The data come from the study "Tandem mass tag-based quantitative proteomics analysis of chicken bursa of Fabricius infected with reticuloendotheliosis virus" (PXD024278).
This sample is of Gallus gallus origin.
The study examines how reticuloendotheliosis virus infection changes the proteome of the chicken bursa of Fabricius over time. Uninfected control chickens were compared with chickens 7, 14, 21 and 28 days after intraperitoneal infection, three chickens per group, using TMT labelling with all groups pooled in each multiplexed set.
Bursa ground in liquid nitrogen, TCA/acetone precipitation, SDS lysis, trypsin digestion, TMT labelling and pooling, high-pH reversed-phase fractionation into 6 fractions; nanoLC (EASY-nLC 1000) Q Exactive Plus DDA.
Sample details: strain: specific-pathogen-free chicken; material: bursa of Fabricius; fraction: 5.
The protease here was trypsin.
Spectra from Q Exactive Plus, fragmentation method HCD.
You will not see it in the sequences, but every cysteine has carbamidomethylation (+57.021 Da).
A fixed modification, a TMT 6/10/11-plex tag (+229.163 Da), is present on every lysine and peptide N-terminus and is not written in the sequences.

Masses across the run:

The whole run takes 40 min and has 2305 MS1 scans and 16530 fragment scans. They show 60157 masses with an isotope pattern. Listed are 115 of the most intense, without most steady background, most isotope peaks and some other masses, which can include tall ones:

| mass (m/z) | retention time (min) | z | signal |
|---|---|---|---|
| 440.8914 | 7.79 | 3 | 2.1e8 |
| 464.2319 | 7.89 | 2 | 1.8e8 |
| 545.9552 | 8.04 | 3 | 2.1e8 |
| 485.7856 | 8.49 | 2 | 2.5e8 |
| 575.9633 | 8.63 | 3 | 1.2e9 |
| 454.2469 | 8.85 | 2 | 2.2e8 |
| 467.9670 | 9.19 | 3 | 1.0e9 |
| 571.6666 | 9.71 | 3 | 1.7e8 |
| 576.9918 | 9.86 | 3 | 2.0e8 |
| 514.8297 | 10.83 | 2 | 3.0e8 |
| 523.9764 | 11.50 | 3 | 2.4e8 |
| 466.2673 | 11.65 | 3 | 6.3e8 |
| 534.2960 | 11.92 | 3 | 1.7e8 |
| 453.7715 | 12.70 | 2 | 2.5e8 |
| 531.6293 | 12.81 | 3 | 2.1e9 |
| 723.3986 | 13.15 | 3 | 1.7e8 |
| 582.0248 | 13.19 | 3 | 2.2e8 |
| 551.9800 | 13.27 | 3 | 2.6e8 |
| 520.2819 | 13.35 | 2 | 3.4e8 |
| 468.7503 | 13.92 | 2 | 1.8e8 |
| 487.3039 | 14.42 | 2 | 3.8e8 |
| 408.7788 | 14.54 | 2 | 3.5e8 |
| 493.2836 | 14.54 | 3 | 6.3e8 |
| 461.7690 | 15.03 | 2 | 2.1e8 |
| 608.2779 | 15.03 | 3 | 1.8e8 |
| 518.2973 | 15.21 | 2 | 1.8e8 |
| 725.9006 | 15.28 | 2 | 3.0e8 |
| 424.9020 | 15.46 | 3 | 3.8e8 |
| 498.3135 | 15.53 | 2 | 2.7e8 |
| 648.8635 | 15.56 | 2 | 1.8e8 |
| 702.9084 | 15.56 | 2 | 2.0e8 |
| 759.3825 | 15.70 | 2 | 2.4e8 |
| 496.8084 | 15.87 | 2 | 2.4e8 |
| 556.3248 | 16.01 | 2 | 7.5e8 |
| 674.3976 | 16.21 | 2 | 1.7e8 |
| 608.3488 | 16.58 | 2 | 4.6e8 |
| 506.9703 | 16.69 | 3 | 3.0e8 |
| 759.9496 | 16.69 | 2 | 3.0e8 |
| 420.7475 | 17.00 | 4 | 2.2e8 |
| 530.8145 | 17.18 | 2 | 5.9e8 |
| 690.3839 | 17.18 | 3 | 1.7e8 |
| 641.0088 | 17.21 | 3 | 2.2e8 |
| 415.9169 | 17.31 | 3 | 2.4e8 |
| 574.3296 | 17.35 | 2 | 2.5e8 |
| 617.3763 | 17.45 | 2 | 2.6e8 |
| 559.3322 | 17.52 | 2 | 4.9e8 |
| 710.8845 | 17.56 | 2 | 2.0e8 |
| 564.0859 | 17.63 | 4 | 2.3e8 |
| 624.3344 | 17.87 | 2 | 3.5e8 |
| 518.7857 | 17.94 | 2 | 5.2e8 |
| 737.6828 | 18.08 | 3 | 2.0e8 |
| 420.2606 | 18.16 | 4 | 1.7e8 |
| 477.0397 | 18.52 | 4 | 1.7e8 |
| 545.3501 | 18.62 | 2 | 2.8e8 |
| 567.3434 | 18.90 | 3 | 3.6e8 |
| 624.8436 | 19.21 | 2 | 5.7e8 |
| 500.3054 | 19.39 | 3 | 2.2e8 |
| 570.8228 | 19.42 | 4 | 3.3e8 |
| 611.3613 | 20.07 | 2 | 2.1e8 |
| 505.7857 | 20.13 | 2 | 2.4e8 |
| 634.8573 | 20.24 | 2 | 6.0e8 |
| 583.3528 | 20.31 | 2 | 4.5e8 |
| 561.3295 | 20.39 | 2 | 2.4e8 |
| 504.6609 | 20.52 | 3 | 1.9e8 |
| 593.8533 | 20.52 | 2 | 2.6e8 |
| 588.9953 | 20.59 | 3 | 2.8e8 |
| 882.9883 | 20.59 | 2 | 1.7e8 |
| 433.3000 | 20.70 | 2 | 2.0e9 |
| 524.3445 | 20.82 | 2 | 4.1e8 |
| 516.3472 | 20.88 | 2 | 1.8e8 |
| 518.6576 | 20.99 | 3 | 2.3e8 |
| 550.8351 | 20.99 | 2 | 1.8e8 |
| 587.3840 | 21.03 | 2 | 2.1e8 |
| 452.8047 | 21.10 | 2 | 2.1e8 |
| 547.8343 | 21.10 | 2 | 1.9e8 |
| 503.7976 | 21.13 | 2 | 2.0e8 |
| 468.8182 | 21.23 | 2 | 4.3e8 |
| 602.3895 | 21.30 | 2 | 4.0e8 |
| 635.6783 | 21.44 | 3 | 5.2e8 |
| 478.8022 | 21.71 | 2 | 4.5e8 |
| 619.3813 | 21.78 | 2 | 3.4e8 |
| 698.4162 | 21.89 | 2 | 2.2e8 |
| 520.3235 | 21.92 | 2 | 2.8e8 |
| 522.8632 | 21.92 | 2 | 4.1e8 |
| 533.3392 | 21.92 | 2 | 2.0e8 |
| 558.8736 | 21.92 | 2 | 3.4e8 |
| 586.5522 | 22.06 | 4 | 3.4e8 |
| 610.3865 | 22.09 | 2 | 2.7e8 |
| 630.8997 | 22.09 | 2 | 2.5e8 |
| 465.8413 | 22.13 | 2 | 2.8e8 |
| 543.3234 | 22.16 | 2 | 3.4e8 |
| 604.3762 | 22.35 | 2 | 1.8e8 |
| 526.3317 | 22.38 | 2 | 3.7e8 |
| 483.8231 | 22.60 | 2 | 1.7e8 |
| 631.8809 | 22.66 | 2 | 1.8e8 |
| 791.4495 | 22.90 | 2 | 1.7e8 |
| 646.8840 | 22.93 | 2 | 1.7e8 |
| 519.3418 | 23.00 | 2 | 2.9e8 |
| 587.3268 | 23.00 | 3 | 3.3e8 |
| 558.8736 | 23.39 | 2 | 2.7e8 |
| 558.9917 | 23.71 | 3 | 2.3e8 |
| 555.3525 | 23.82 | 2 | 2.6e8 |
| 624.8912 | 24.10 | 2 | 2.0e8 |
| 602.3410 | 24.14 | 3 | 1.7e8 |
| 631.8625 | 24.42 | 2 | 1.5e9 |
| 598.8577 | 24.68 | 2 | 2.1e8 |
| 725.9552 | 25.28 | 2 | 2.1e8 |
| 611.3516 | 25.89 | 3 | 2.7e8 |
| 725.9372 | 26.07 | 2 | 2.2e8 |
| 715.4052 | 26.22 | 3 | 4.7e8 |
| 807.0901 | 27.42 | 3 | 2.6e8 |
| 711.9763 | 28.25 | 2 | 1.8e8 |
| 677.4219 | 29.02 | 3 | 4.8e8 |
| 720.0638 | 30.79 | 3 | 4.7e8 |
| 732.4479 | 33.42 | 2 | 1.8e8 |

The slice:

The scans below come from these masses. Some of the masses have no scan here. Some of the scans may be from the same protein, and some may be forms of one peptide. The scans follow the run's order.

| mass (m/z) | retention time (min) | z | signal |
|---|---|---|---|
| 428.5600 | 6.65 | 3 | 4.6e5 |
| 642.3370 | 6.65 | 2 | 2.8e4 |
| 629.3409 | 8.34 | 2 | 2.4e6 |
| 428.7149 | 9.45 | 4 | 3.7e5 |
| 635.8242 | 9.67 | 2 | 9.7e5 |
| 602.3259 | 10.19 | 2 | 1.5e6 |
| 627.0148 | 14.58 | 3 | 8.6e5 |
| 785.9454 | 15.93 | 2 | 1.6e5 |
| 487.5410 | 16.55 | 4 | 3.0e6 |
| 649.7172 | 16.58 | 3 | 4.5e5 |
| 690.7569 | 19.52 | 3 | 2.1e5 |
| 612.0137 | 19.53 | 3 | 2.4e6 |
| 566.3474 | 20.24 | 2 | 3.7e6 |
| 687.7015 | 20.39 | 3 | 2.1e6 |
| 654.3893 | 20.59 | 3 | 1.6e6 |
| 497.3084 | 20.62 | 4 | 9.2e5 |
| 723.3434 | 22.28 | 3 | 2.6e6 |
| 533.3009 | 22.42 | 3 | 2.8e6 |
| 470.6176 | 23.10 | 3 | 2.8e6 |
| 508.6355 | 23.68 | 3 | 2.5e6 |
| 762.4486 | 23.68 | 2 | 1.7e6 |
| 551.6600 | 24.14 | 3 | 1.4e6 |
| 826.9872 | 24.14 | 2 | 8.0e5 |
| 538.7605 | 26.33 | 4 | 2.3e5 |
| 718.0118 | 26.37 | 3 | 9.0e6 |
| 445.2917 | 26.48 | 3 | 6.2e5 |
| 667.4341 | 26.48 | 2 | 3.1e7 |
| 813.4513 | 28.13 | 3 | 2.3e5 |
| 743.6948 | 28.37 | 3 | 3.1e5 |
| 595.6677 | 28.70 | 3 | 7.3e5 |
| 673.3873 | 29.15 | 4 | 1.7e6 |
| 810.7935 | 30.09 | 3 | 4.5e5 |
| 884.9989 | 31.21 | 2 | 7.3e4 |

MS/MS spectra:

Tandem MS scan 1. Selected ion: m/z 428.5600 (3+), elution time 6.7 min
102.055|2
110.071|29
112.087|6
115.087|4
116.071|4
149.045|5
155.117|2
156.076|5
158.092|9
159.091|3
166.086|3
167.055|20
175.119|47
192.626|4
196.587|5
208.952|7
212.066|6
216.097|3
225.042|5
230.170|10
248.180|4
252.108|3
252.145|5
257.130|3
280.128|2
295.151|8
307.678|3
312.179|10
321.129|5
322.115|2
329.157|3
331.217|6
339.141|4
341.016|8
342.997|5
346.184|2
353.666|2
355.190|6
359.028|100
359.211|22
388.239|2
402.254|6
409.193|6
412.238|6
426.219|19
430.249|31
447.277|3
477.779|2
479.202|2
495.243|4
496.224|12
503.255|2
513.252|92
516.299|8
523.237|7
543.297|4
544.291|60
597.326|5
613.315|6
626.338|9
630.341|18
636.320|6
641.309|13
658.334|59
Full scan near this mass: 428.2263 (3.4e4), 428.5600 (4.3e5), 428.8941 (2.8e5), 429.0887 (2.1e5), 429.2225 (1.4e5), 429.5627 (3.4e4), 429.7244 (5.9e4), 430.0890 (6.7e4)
Proposed peptide: EANNISNHR (confidence 0.99)
Labelled peaks: y(4) (513.252) | b(3) (544.291) | b(4) (658.334) | y(1) (175.119) | b(2) (430.249) | imm. H (110.071) | b(1) (359.211) | y(3) (426.219) | a(4) (630.341) | b(4)-NH3 (641.309) | y(4)-NH3 (496.224) | y(2) (312.179) | intact tag (230.170) | y(1)-NH3 (158.092) | y(5) (626.338) | y(2)-NH3 (295.151) | a(3) (516.299) | b(2)-H2O (412.238) | imm. R-NH3 (112.087) | y(3)-NH3 (409.193) | a(2) (402.254) | a(1) (331.217) | int(SNH-H2O) (321.129) | y(4)-H2O (495.243) | int(SNH) (339.141) | y(4)^2+ (257.130) | int(NH) (252.108) | imm. E (102.055)

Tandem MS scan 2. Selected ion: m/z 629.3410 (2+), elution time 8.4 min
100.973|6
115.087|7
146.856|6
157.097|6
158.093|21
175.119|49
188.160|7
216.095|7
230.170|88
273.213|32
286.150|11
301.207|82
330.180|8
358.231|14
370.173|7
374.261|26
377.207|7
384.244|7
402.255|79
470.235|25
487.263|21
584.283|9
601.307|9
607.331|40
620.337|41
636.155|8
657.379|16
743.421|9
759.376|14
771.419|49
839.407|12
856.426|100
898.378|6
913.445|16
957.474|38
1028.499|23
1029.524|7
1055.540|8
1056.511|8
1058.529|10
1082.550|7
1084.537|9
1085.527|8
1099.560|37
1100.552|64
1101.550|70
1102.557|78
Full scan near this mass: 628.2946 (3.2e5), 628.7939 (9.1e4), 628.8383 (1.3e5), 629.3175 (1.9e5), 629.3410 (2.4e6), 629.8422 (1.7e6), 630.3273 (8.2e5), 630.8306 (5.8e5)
Proposed peptide: ATPGTNPSGAR (confidence 0.99)
Labelled peaks: y(9) (856.426) | intact tag (230.170) | b(1) (301.207) | b(2) (402.255) | y(1) (175.119) | b(6) (771.419) | prec-H2O^2+ (620.337) | y(10) (957.474) | a(1) (273.213) | a(2) (374.261) | y(5)-NH3 (470.235) | y(1)-NH3 (158.093) | y(5) (487.263) | b(5) (657.379) | y(8) (759.376) | y(9)-NH3 (839.407) | y(3)-NH3 (286.150) | y(6) (601.307) | y(6)-NH3 (584.283) | a(6) (743.421) | int(PGTN) (370.173) | b(2)-H2O (384.244)

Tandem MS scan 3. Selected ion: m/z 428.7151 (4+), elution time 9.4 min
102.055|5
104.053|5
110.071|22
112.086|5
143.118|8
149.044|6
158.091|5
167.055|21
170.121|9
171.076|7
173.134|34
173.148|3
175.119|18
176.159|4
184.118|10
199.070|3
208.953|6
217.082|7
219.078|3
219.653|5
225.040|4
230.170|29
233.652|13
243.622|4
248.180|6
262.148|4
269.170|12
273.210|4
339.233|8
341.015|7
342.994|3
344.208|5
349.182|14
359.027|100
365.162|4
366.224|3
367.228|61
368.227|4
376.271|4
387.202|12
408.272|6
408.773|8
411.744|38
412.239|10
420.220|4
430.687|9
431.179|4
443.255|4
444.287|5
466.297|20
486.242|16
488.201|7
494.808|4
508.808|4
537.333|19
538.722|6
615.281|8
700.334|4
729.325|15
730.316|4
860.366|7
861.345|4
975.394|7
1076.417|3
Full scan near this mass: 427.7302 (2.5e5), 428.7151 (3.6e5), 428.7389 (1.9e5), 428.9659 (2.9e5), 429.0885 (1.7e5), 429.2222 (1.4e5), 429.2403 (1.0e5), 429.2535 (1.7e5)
Proposed peptide: not identified

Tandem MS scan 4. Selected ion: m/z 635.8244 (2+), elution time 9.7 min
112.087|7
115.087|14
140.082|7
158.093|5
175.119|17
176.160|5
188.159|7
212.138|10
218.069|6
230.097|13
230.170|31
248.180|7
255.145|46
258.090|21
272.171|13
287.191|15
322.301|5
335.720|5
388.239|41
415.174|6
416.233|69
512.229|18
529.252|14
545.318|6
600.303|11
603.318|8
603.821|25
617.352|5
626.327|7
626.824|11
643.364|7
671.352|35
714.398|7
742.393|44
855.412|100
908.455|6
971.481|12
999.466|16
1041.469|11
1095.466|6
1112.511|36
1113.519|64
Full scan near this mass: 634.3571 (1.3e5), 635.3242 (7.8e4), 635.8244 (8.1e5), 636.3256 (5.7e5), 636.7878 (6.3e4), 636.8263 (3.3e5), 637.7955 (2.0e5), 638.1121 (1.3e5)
Proposed peptide: GEPSAAPCPR (confidence 0.99)
Labelled peaks: y(8) (855.412) | b(2) (416.233) | y(2)-NH3 (255.145) | b(6) (742.393) | a(2) (388.239) | b(5) (671.352) | intact tag (230.170) | int(PC) (258.090) | y(4)-NH3 (512.229) | y(1) (175.119) | b(8) (999.466) | b(1) (287.191) | y(4) (529.252) | int(PC-CO) (230.097) | y(2) (272.171) | a(8) (971.481) | prec-H2O^2+ (626.824) | imm. R-NH3 (112.087) | a(6) (714.398) | a(5) (643.364) | y(3)-NH3 (415.174) | y(1)-NH3 (158.093)

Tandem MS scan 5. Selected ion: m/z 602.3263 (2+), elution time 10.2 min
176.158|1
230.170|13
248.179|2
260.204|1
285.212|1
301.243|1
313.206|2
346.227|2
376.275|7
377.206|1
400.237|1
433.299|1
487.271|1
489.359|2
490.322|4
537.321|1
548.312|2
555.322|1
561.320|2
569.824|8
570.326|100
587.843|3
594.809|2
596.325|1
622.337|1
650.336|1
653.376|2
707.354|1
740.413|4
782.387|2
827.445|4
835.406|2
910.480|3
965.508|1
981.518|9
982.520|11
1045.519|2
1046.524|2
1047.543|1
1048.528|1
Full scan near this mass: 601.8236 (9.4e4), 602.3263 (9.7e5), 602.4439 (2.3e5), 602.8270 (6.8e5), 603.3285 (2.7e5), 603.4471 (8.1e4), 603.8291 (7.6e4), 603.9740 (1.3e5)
Proposed peptide: M[+15.9949]SSYGGK (confidence 0.90)
Labelled peaks: prec-CH4SO^2+ (570.326) | intact tag (230.170) | y(1) (376.275) | y(5) (740.413) | y(6) (827.445) | y(3) (490.322) | y(4) (653.376) | b(2)-CH4SO (400.237) | b(3)-CH4SO (487.271) | b(4)-CH4SO (650.336) | y(2) (433.299) | b(5)-CH4SO (707.354) | b(1) (377.206)

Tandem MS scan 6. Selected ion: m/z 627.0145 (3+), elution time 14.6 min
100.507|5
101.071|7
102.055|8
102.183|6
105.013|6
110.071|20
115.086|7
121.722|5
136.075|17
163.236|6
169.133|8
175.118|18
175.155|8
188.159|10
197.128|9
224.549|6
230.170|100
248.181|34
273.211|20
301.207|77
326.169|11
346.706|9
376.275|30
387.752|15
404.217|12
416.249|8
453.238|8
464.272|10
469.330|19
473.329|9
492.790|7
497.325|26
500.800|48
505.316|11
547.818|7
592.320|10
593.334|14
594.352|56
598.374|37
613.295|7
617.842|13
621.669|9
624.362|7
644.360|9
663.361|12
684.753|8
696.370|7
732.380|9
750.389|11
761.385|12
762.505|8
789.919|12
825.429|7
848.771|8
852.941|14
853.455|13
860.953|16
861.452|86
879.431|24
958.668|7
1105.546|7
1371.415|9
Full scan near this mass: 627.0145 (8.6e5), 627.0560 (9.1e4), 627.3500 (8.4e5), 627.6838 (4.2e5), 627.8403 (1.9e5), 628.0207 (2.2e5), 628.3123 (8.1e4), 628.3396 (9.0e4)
Proposed peptide: AYQASEPERLEK (confidence 0.99)
Labelled peaks: intact tag (230.170) | b(1) (301.207) | y(6)^2+ (500.800) | y(1) (376.275) | b(6) (879.431) | a(1) (273.211) | imm. Y (136.075) | y(4)^2+ (387.752) | y(11)^2+ (789.919) | b(4) (663.361) | y(2) (505.316) | b(5) (750.389) | b(2) (464.272) | b(3) (592.320) | y(9)^2+ (644.360) | b(5)-H2O (732.380) | imm. E (102.055) | imm. Q (101.071) | b(8) (1105.546)

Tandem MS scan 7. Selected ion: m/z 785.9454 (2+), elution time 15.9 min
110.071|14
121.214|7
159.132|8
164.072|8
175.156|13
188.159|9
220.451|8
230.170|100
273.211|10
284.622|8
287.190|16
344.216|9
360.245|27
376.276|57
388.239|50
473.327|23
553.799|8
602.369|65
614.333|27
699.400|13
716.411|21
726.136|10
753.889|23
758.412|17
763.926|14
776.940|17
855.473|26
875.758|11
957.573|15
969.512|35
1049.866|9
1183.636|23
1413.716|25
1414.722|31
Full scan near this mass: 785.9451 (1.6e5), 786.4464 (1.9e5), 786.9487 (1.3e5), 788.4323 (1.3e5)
Proposed peptide: GTPELQNPEK (confidence 0.99)
Labelled peaks: intact tag (230.170) | y(3) (602.369) | y(1) (376.276) | b(2) (388.239) | b(7) (969.512) | a(2) (360.245) | b(4) (614.333) | b(6) (855.473) | y(8) (1183.636) | y(4) (716.411) | prec-H2O^2+ (776.940) | b(1) (287.190)

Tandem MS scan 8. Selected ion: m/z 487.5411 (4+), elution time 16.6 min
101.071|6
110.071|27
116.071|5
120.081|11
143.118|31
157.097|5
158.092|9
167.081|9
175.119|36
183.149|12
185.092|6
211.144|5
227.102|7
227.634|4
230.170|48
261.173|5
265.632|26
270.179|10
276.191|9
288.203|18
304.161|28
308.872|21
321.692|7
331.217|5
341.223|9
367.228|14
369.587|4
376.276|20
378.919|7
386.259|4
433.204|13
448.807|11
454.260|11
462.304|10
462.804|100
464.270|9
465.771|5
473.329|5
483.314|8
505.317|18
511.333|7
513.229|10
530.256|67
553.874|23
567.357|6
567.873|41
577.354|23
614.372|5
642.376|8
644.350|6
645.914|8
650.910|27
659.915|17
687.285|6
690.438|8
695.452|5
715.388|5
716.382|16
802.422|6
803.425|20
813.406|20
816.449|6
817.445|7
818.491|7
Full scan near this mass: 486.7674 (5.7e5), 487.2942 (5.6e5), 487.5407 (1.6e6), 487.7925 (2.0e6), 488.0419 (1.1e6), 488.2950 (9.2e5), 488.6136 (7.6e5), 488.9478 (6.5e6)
Proposed peptide: HSLKPLPSVPEER (confidence 0.99)
Labelled peaks: b(4)^2+ (462.804) | y(4) (530.256) | intact tag (230.170) | b(6)^2+ (567.873) | y(1) (175.119) | y(2) (304.161) | b(8)-H2O^2+ (650.910) | imm. H (110.071) | y(4)^2+ (265.632) | b(4)^3+ (308.872) | y(7) (813.406) | b(8)^2+ (659.915) | b(1) (367.228) | y(3) (433.204) | int(PL-CO) (183.149) | b(2) (454.260) | y(4)-NH3 (513.229) | int(PS-H2O) (167.081) | b(5)^3+ (341.223) | y(1)-NH3 (158.092) | b(5)^2+ (511.333) | b(6)^3+ (378.919) | int(PE) (227.102) | int(PS) (185.092) | int(PS-CO) (157.097) | int(PL) (211.144) | b(2)^2+ (227.634)

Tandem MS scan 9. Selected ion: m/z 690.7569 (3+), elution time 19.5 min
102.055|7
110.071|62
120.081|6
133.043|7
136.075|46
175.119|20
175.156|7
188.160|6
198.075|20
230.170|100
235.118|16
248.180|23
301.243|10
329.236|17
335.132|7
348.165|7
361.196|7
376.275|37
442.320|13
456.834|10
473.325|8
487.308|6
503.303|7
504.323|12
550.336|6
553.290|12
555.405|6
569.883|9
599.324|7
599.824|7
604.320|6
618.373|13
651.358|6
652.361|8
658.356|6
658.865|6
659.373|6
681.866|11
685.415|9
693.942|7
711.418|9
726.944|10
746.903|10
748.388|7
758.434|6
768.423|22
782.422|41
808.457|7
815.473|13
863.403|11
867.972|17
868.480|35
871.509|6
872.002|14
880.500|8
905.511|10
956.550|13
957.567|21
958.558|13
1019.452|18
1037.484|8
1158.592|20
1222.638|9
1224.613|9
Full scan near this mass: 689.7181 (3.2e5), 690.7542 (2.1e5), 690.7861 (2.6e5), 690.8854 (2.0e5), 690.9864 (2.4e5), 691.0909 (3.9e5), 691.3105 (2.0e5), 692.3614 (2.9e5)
Proposed peptide: VLIKPEAQN[+0.9840]NQK (confidence 0.95) or VLIKPEAQ[+0.9840]NNQK (confidence 0.05)
Same sequence; the site is what is uncertain.
Labelled peaks (top candidate): intact tag (230.170) | y(1) (376.275) | y(8) (1158.592) | b(1) (329.236) | y(3) (618.373) | b(2) (442.320) | b(9)^2+ (726.944) | a(1) (301.243) | b(4)^2+ (456.834) | b(6)^2+ (569.883) | imm. E (102.055) | b(3) (555.405) | y(11)^2+ (871.509) | y(9)^2+ (758.434) | y(2)-NH3 (487.308)

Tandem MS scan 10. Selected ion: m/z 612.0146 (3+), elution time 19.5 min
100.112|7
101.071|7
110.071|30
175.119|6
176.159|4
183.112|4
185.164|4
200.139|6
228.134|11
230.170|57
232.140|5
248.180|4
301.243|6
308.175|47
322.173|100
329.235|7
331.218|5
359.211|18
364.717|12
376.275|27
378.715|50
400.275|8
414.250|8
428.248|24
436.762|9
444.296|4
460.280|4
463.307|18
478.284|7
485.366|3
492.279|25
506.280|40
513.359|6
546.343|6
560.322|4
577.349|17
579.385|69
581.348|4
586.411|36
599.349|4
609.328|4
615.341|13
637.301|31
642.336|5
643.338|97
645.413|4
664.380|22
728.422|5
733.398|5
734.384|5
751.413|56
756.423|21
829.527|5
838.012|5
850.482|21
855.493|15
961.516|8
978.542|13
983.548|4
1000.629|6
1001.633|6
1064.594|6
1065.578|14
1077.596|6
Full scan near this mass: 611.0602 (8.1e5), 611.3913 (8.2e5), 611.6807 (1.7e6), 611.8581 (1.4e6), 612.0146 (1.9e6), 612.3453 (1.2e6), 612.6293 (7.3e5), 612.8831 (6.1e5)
Proposed peptide: EFHIVQVSSNSK selected as M+1 (confidence 0.99)
Labelled peaks: b(3)^2+ (322.173) | b(3) (643.338) | intact tag (230.170) | y(5) (751.413) | b(4)^2+ (378.715) | b(2) (506.280) | imm. H (110.071) | y(1) (376.275) | b(6)^2+ (492.279) | b(5)^2+ (428.248) | y(4) (664.380) | y(6) (850.482) | b(4) (756.423) | y(2) (463.307) | b(1) (359.211) | y(3) (577.349) | b(5) (855.493) | y(7) (978.542) | a(3) (615.341) | int(VQ) (228.134) | y(7)-NH3 (961.516) | a(2) (478.284) | imm. Q (101.071) | int(VQ-CO) (200.139) | a(1) (331.218) | y(5)-NH3 (734.384) | y(5)-H2O (733.398) | b(6) (983.548) | y(3)-NH3 (560.322)

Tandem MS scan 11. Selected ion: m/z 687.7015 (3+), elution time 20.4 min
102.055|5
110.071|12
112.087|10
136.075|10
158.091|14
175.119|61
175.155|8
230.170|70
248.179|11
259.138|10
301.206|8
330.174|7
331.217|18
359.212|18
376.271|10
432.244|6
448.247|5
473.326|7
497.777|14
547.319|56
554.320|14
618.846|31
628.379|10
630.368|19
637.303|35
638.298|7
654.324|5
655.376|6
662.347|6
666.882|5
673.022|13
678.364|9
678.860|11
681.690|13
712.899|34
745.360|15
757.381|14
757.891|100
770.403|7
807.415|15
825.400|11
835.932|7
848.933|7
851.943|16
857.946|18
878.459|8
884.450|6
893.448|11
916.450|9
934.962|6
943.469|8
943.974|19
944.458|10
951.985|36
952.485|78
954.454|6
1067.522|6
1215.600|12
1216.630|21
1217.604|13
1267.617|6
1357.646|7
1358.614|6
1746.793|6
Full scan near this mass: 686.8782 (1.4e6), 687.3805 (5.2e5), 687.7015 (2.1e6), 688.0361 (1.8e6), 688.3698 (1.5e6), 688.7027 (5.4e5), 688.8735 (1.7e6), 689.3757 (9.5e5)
Proposed peptide: EYDKLEYDVTATR (confidence 0.99)
Labelled peaks: b(8)^2+ (757.891) | intact tag (230.170) | y(1) (175.119) | y(5) (547.319) | b(3) (637.303) | y(10)^2+ (712.899) | b(6)^2+ (618.846) | a(1) (331.217) | b(1) (359.212) | b(10)^2+ (857.946) | y(12)^2+ (851.943) | b(9)^2+ (807.415) | b(4)^2+ (497.777) | y(1)-NH3 (158.091) | b(5)^2+ (554.320) | prec-H2O^3+ (681.690) | y(7) (825.400) | imm. Y (136.075) | y(2)-NH3 (259.138) | imm. R-NH3 (112.087) | b(10)-H2O^2+ (848.933) | y(11)^2+ (770.403) | y(3)-NH3 (330.174) | y(9) (1067.522) | b(11)-H2O^2+ (884.450) | y(6) (662.347) | y(8) (954.454) | imm. E (102.055) | y(4) (448.247)

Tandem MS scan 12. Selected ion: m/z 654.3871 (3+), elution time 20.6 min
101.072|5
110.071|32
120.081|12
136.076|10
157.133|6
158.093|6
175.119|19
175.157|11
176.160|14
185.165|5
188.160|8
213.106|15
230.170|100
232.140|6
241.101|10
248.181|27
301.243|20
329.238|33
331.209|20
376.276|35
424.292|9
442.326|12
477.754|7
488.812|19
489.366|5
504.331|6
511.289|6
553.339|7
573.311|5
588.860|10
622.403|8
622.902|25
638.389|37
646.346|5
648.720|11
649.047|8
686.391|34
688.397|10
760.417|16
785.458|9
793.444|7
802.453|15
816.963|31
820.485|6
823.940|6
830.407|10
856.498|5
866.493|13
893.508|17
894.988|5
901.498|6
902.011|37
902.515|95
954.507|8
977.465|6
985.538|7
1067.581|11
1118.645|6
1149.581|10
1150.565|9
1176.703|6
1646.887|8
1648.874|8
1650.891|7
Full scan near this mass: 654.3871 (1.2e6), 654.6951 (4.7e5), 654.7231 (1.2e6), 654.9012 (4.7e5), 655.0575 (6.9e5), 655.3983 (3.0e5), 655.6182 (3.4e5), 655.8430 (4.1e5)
Proposed peptide: VLEDVAEENKK (confidence 0.99)
Labelled peaks: intact tag (230.170) | y(7)^2+ (638.389) | y(1) (376.276) | b(4) (686.391) | b(1) (329.238) | y(10)^2+ (816.963) | a(1) (301.243) | y(4)^2+ (488.812) | y(9)^2+ (760.417) | b(2) (442.326) | prec-NH3^3+ (648.720) | y(6)^2+ (588.860) | b(5) (785.458) | y(3)^2+ (424.292) | b(7) (985.538) | y(5)^2+ (553.339) | b(10)^2+ (793.444) | y(6) (1176.703) | b(6) (856.498)

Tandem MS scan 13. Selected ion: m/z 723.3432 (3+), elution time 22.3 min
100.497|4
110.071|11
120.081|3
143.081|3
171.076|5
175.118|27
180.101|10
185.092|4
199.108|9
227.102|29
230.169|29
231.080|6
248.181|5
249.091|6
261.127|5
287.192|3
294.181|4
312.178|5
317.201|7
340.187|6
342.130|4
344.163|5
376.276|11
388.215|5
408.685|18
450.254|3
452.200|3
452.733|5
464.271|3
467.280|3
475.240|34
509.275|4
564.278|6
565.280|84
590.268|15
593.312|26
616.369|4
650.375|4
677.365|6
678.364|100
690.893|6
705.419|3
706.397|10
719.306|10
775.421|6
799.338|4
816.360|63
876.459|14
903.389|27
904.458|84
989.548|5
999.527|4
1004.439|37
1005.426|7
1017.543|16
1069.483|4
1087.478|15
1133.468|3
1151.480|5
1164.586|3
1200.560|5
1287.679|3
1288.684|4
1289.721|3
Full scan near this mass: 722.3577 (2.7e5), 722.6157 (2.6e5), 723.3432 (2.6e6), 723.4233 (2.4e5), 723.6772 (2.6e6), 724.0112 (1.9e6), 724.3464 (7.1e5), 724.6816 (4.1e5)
Proposed peptide: GYDLPELM[+15.9949]TSPEDYHR (confidence 0.99)
Labelled peaks: b(4) (678.364) | b(6) (904.458) | b(3) (565.280) | y(6) (816.360) | y(8) (1004.439) | y(3) (475.240) | intact tag (230.169) | int(PE) (227.102) | y(7) (903.389) | y(1) (175.118) | y(6)^2+ (408.685) | b(7) (1017.543) | y(4) (590.268) | y(9)-CH4SO (1087.478) | a(6) (876.459) | imm. H (110.071) | y(5) (719.306) | int(PE-CO) (199.108) | int(M[+15.9949]T-H2O) (231.080) | int(M[+15.9949]T) (249.091) | b(5) (775.421) | int(LPE) (340.187) | y(10)-CH4SO (1200.560) | a(7) (989.548) | y(2) (312.178) | y(9) (1151.480) | int(LM[+15.9949]) (261.127) | int(PED) (342.130) | int(SP) (185.092) | y(6)-NH3 (799.338) | b(7)-H2O (999.527) | y(7)^2+ (452.200) | b(1) (287.192) | y(9)-H2O (1133.468) | b(2) (450.254) | b(8) (1164.586)

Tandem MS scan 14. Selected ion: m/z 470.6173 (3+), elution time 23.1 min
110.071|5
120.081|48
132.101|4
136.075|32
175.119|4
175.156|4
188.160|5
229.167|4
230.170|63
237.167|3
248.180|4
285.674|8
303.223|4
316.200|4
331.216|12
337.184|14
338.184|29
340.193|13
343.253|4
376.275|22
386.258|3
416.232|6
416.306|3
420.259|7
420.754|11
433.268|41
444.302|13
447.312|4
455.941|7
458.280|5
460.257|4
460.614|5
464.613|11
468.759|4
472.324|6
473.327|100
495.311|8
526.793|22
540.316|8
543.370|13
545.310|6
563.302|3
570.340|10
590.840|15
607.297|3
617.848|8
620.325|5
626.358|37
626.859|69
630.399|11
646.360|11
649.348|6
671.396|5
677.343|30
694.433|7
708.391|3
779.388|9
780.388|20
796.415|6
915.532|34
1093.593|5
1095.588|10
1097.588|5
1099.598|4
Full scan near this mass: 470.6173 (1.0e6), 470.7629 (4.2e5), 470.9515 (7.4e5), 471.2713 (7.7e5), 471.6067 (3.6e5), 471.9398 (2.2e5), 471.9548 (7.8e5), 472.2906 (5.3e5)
Proposed peptide: TIVSIGDPK plus a sodium ion in place of a proton (+21.982 Da), site not determined (confidence 0.90)
Labelled peaks: y(2) (473.327) | intact tag (230.170) | y(1) (376.275) | b(3) (543.370) | b(2) (444.302) | b(1) (331.216) | b(4) (630.399) | prec-H2O^3+ (464.613) | y(8)^2+ (540.316) | y(4)-H2O (649.348) | a(1) (303.223) | y(2)^2+ (237.167) | a(2) (416.306)

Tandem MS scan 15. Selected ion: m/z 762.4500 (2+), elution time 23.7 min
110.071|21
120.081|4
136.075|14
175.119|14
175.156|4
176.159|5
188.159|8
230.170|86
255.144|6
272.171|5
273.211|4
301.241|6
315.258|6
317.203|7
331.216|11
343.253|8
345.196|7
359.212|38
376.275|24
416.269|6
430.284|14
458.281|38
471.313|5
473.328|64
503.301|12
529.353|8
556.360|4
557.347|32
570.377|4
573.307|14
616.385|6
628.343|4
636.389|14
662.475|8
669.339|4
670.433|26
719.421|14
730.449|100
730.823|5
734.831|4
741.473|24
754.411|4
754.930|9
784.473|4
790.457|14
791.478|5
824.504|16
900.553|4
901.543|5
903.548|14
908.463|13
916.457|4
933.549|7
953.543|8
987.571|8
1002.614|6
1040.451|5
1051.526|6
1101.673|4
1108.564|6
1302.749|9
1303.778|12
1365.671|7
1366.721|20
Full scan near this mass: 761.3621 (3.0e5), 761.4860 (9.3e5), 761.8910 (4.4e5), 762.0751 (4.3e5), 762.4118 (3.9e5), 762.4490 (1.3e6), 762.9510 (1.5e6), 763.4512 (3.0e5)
Proposed peptide: EVVLAM[+15.9949]YPK (confidence 0.99)
Labelled peaks: prec-CH4SO^2+ (730.449) | intact tag (230.170) | y(2) (473.328) | b(2) (458.281) | b(1) (359.212) | b(3) (557.347) | b(4) (670.433) | b(5) (741.473) | y(1) (376.275) | b(6)-CH4SO (824.504) | y(3) (636.389) | a(2) (430.284) | imm. Y (136.075) | y(6)-CH4SO (903.548) | a(1) (331.216) | a(3) (529.353) | b(7)-CH4SO (987.571) | y(7)-CH4SO (1002.614)

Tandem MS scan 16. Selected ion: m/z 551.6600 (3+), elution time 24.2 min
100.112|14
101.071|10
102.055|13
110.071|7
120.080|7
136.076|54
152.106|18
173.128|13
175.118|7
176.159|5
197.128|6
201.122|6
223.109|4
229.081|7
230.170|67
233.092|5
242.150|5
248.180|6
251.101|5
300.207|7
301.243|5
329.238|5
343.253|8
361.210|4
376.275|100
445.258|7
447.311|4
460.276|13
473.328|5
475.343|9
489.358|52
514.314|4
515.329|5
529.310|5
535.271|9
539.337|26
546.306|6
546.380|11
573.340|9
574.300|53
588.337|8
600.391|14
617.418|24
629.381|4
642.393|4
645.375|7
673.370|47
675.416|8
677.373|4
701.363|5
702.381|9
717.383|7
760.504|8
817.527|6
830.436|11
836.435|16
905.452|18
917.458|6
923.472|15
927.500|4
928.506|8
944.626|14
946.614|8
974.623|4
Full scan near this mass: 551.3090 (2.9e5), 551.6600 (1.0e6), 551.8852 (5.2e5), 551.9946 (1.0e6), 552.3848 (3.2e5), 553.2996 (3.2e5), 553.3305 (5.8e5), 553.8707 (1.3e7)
Proposed peptide: SQEVYSLQLK (confidence 0.99)
Labelled peaks: y(1) (376.275) | intact tag (230.170) | imm. Y (136.076) | b(3) (574.300) | y(2) (489.358) | b(4) (673.370) | y(3) (617.418) | b(6)-H2O (905.452) | b(5) (836.435) | b(6) (923.472) | y(3)-NH3 (600.391) | int(SL-CO) (173.128) | imm. E (102.055) | imm. Q (101.071) | b(2) (445.258) | a(4) (645.375) | a(3) (546.306) | y(5) (817.527) | int(SL) (201.122) | int(LQ) (242.150) | int(YS) (251.101) | int(YS-H2O) (233.092) | int(YS-CO) (223.109)

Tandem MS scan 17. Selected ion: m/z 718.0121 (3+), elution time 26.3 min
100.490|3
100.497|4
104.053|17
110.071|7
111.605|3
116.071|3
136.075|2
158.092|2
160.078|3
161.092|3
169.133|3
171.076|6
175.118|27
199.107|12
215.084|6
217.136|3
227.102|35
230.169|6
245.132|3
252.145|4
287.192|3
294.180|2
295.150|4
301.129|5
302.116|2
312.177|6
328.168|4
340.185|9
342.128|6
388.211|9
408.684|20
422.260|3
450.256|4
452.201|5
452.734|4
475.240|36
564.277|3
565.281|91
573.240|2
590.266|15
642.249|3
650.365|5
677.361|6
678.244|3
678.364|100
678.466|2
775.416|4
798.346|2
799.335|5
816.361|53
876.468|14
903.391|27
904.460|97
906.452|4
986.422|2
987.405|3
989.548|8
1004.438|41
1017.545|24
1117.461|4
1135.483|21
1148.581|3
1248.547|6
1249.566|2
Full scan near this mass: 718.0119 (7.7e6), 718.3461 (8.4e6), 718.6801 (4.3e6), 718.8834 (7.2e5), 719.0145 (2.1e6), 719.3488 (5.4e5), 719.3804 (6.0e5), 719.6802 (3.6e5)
Relative to scan 13, the neutral mass is about 15.99 Da lighter. Recurring here: scan 13's y(2), y(3), y(4), y(6), y(6)^2+, y(7), y(7)^2+ and y(8). Shifted by that mass: scan 13's b(8) to 1148.581, y(9) to 1135.483.
Proposed peptide: GYDLPELMTSPEDYHR (confidence 0.99)
Labelled peaks: b(4) (678.364) | b(6) (904.460) | b(3) (565.281) | y(6) (816.361) | y(8) (1004.438) | y(3) (475.240) | int(PE) (227.102) | y(1) (175.118) | y(7) (903.391) | b(7) (1017.545) | y(9) (1135.483) | y(6)^2+ (408.684) | imm. M (104.053) | y(4) (590.266) | a(6) (876.468) | int(PE-CO) (199.107) | int(LPE) (340.185) | a(7) (989.548) | imm. H (110.071) | y(2) (312.177) | int(PED) (342.128) | intact tag (230.169) | y(7)^2+ (452.201) | a(4) (650.365) | y(6)-NH3 (799.335) | int(YH) (301.129) | b(2) (450.256) | b(5) (775.416) | y(2)-NH3 (295.150) | y(9)-H2O (1117.461) | int(LM-CO) (217.136) | int(LM) (245.132) | y(8)-NH3 (987.405) | b(8) (1148.581) | int(PEDYH) (642.249) | b(1) (287.192) | a(2) (422.260) | y(1)-NH3 (158.092) | imm. Y (136.075) | y(6)-H2O (798.346) | y(4)-NH3 (573.240) | y(8)-H2O (986.422)

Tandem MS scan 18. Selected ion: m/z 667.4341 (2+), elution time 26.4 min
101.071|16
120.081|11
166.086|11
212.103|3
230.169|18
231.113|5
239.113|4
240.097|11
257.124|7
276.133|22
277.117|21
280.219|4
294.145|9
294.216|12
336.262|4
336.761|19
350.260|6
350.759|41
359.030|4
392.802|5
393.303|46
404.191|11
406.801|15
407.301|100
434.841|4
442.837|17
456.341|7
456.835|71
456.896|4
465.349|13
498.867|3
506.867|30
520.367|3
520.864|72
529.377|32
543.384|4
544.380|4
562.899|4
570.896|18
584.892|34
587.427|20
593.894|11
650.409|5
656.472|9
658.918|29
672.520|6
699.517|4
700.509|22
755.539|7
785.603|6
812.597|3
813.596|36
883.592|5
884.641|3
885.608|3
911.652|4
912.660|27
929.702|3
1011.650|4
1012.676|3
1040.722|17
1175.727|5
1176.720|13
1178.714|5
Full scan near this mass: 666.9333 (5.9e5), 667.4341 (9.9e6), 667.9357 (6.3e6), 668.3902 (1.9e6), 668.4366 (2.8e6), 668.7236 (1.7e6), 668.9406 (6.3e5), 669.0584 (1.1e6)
Proposed peptide: KLIVQQF (confidence 0.99)
Labelled peaks: b(5)^2+ (520.864) | b(4)^2+ (456.835) | b(3) (813.596) | b(6)^2+ (584.892) | prec-NH3^2+ (658.918) | b(4) (912.660) | y(2)-H2O (276.133) | b(2) (700.509) | y(2)-NH3 (277.117) | b(1) (587.427) | intact tag (230.169) | b(5) (1040.722) | imm. Q (101.071) | y(3)-H2O (404.191) | y(1) (166.086) | imm. F (120.081) | y(2) (294.145) | int(QQ) (257.124) | a(3) (785.603) | a(2) (672.520)

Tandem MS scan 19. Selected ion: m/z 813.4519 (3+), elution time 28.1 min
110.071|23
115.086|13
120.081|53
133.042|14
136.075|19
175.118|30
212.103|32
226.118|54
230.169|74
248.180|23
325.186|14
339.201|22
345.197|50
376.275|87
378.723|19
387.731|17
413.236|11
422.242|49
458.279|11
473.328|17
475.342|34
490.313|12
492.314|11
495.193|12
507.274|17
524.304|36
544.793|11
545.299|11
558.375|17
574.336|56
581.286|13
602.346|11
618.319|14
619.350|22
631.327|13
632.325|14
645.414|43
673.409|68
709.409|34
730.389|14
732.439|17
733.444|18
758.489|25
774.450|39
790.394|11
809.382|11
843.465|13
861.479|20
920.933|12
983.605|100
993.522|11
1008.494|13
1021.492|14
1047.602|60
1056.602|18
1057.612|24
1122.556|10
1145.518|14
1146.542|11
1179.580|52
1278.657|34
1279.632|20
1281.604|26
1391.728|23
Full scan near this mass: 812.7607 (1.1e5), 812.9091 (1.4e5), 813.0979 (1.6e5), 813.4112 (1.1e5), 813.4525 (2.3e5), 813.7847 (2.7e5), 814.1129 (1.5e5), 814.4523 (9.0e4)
Proposed peptide: TSGVVTSCTGVLPQLSM[+15.9949]VK (confidence 0.99)
Labelled peaks: y(7)-CH4SO (983.605) | y(1) (376.275) | intact tag (230.169) | b(5) (673.409) | y(7) (1047.602) | b(4) (574.336) | b(10) (1179.580) | a(5) (645.414) | b(6) (774.450) | y(7)^2+ (524.304) | y(4) (709.409) | y(2) (475.342) | b(11) (1278.657) | y(5)-CH4SO (758.489) | b(12) (1391.728) | int(LPQ) (339.201) | b(7) (861.479) | y(3)-CH4SO (558.375) | imm. C(cam) (133.042) | b(7)-H2O (843.465) | b(9) (1122.556)

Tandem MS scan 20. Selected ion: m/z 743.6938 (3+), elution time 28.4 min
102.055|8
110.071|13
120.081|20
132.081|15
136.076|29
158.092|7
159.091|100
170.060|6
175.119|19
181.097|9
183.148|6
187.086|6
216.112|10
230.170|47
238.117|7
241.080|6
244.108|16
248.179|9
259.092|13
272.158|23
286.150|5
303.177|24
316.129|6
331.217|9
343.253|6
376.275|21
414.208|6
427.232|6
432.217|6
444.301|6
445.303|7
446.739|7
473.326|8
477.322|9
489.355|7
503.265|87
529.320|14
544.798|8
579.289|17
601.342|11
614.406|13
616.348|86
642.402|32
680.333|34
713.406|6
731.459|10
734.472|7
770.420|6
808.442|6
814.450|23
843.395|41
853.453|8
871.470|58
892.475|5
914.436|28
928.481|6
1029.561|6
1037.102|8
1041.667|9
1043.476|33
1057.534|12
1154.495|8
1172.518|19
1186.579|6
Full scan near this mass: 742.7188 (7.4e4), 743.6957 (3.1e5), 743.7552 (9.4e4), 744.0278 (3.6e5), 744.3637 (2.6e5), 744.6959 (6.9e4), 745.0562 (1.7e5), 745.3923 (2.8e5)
Proposed peptide: SADLPTGWEEAYTFEGAR (confidence 0.99)
Labelled peaks: imm. W (159.091) | b(3) (503.265) | b(4) (616.348) | b(7) (871.470) | intact tag (230.170) | y(7) (843.395) | y(6) (680.333) | y(9) (1043.476) | imm. Y (136.076) | y(8) (914.436) | y(3) (303.177) | b(6) (814.450) | imm. F (120.081) | y(10) (1172.518) | y(1) (175.119) | y(5) (579.289) | int(GW) (244.108) | int(EE) (259.092) | b(8) (1057.534) | int(GW-CO) (216.112) | b(7)-H2O (853.453) | y(10)-H2O (1154.495) | imm. E (102.055) | y(1)-NH3 (158.092) | y(4) (432.217) | int(EE-H2O) (241.080) | int(WE) (316.129) | b(9) (1186.579) | b(5) (713.406) | y(4)-H2O (414.208) | y(3)-NH3 (286.150)

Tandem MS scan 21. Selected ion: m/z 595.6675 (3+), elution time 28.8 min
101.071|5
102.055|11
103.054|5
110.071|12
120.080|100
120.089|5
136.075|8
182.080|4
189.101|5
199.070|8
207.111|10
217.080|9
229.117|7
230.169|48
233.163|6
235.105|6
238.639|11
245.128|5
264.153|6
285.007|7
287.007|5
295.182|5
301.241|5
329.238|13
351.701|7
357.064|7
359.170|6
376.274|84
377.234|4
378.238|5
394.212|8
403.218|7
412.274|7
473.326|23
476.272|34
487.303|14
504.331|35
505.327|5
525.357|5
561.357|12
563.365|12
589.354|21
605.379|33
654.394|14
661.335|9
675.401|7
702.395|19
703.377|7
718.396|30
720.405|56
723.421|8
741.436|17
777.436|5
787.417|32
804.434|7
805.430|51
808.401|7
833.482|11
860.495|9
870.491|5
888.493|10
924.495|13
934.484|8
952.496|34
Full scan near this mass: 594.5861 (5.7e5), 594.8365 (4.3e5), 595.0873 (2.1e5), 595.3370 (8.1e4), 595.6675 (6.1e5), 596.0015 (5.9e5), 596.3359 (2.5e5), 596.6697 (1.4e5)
Proposed peptide: VM[+15.9949]LESFIDTQK (confidence 0.99)
Labelled peaks: imm. F (120.080) | y(1) (376.274) | y(4) (720.405) | b(5) (805.430) | intact tag (230.169) | y(2) (504.331) | b(2) (476.272) | b(6) (952.496) | y(3) (605.379) | b(5)-H2O (787.417) | b(4) (718.396) | b(3) (589.354) | y(4)-H2O (702.395) | b(4)-CH4SO (654.394) | y(2)-NH3 (487.303) | b(1) (329.238) | a(6) (924.495) | a(3) (561.357) | imm. E (102.055) | y(5) (833.482) | b(6)-CH4SO (888.493) | int(SF-CO) (207.111) | int(ES) (217.080) | int(ES-H2O) (199.070) | b(6)-H2O (934.484) | int(ID) (229.117) | b(2)-CH4SO (412.274) | y(4)-H2O^2+ (351.701) | y(4)-NH3 (703.377) | int(SF) (235.105) | a(5) (777.436) | a(1) (301.241) | imm. Q (101.071) | b(3)-CH4SO (525.357)

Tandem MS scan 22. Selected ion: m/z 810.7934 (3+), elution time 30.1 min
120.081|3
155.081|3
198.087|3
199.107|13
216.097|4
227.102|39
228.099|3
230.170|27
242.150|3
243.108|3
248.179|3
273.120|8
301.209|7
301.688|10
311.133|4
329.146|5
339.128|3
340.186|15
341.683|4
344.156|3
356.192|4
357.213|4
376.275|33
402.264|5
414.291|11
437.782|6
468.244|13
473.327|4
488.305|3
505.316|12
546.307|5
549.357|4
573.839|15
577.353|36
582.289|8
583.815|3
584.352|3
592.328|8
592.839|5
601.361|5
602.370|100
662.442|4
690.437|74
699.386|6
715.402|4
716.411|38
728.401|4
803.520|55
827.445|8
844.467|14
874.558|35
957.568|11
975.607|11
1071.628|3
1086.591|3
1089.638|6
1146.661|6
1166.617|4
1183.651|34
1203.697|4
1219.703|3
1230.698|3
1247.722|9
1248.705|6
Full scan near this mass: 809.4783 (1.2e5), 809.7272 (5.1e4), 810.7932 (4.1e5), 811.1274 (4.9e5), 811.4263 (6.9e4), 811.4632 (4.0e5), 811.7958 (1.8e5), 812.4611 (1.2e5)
Compared with scan 7, this peptide measures about 859.48 Da heavier. The peaks in common include scan 7's y(1), y(3), y(4) and y(8). Moved by the same mass: that scan's b(1) to 1146.661 (b(9) here), b(2) to 1247.722 (b(10) here).
Proposed peptide: ALYLIATNGTPELQNPEK (confidence 0.99)
Labelled peaks: y(3) (602.370) | b(4) (690.437) | b(5) (803.520) | int(PE) (227.102) | y(4) (716.411) | b(3) (577.353) | b(6) (874.558) | y(8) (1183.651) | y(1) (376.275) | intact tag (230.170) | int(PEL) (340.186) | y(5) (844.467) | int(PELQ) (468.244) | int(TP) (199.107) | y(2) (505.316) | b(2) (414.291) | b(7) (975.607) | y(3)^2+ (301.688) | b(10) (1247.722) | y(5)-NH3 (827.445) | y(8)^2+ (592.328) | int(PELQN) (582.289) | int(TNG) (273.120) | b(1) (301.209) | b(8) (1089.638) | b(9) (1146.661) | y(4)-NH3 (699.386) | a(3) (549.357) | int(TN) (216.097) | y(8)-NH3 (1166.617) | int(LQN) (356.192) | a(4) (662.442) | int(ATNG) (344.156) | y(8)-NH3^2+ (583.815) | int(LQ) (242.150) | y(7) (1086.591) | y(3)-H2O (584.352) | b(8)-H2O (1071.628) | int(TN-H2O) (198.087) | int(QN) (243.108) | b(10)-NH3 (1230.698)

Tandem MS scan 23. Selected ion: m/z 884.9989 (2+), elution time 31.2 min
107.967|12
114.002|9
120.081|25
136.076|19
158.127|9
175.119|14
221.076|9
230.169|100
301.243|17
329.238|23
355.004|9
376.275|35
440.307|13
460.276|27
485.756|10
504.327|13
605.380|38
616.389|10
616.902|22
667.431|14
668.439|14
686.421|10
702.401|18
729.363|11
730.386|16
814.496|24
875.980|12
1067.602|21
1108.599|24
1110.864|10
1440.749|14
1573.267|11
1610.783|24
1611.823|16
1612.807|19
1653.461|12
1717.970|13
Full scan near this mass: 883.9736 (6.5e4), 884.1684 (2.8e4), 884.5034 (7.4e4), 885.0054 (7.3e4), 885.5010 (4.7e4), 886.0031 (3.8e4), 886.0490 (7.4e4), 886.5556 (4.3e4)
Compared with scan 21, this peptide measures about 16.00 Da lighter. Shared peaks include scan 21's b(1), y(1), y(2) and y(3). Shifted by that mass: scan 21's b(2) to 460.276, b(4) to 702.401.
Proposed peptide: VMLESFIDTQK (confidence 0.99)
Labelled peaks: intact tag (230.169) | y(3) (605.380) | y(1) (376.275) | b(2) (460.276) | imm. F (120.081) | b(1) (329.238) | y(7) (1067.602) | b(4) (702.401) | a(1) (301.243) | y(10) (1440.749) | y(2) (504.327) | prec-H2O^2+ (875.980)

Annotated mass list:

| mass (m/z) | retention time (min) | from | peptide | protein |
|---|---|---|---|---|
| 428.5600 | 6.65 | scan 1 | EANNISNHR | PLEKHA5 |
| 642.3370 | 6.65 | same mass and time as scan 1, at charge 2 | EANNISNHR | PLEKHA5 |
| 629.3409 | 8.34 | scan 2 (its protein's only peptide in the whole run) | ATPGTNPSGAR | TJP3 (rests on one peptide) |
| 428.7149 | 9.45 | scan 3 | unknown | - |
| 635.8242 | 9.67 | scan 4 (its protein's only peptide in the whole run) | GEPSAAPCPR | AKNA (rests on one peptide) |
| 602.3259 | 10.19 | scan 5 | M[+15.9949]SSYGGK | PAK2 |
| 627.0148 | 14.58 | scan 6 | AYQASEPERLEK | SMC6 |
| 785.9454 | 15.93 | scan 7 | GTPELQNPEK | PAK2 |
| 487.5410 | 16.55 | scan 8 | HSLKPLPSVPEER | PAK2 |
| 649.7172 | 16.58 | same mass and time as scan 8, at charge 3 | HSLKPLPSVPEER | PAK2 |
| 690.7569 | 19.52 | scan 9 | VLIKPEAQN[+0.9840]NQK (site uncertain) | PLEKHA5 |
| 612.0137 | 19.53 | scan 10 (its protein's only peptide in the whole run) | EFHIVQVSSNSK selected as M+1 | TRAPPC8 (rests on one peptide) |
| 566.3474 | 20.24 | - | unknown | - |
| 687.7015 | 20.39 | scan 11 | EYDKLEYDVTATR | PLEKHA5 |
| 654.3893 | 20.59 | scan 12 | VLEDVAEENKK | SMC6 |
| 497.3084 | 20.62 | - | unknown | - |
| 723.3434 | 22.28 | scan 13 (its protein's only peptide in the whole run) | GYDLPELM[+15.9949]TSPEDYHR | IRF4 (rests on one peptide) |
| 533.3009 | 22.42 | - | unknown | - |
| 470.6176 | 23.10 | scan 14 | TIVSIGDPK with a sodium ion in place of a proton (+21.982 Da); the site is not settled | PAK2 |
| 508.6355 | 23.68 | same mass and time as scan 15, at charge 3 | EVVLAM[+15.9949]YPK | DNA replication licensing factor MCM2 (Q5ZLZ1) |
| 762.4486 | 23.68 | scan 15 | EVVLAM[+15.9949]YPK | DNA replication licensing factor MCM2 (Q5ZLZ1) |
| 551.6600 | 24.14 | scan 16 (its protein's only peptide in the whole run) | SQEVYSLQLK | TRAPPC8 (rests on one peptide) |
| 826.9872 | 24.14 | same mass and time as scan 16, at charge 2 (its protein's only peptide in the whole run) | SQEVYSLQLK | TRAPPC8 (rests on one peptide) |
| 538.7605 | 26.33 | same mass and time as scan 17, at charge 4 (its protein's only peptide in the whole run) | GYDLPELMTSPEDYHR | IRF4 (rests on one peptide) |
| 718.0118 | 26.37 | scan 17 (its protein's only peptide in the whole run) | GYDLPELMTSPEDYHR | IRF4 (rests on one peptide) |
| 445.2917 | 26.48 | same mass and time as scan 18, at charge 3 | KLIVQQF | DNA replication licensing factor MCM2 (Q5ZLZ1) |
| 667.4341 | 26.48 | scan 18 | KLIVQQF | DNA replication licensing factor MCM2 (Q5ZLZ1) |
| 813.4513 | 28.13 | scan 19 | TSGVVTSCTGVLPQLSM[+15.9949]VK | DNA replication licensing factor MCM2 (Q5ZLZ1) |
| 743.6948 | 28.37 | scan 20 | SADLPTGWEEAYTFEGAR | PLEKHA5 |
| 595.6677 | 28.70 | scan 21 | VM[+15.9949]LESFIDTQK | DNA replication licensing factor MCM2 (Q5ZLZ1) |
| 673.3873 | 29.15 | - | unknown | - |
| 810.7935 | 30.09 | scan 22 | ALYLIATNGTPELQNPEK | PAK2 |
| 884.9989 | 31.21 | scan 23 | VMLESFIDTQK | DNA replication licensing factor MCM2 (Q5ZLZ1) |

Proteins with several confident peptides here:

- Scans 1, 9, 11 and 20: 4 peptides of Pleckstrin homology domain containing A5 (PLEKHA5, A0A8V0YTH6). These scans cover residues 57-74, 291-311 and 809-821 of its 1274 residues.
- Scans 5, 7, 8, 14 and 22: 5 peptides of non-specific serine/threonine protein kinase (PAK2, E1BS97). These scans cover residues 18-24, 31-43, 235-243 and 448-465 of its 521 residues.
- Scans 6 and 12: 2 peptides of Structural maintenance of chromosomes protein 6 (SMC6, E1BWW3). These scans cover residues 403-414 and 747-757 of its 1096 residues.
- Scans 10 and 16: 2 peptides of Trafficking protein particle complex subunit 8 (TRAPPC8, A0A8V0XGW0). These scans cover residues 1143-1154 and 1420-1429 of its 1473 residues.
- Scans 15, 18, 19, 21 and 23: 4 peptides of DNA replication licensing factor MCM2 (RCJMB04_4e20, Q5ZLZ1). These scans cover residues 252-260, 295-313, 781-791 and 882-888 of its 888 residues.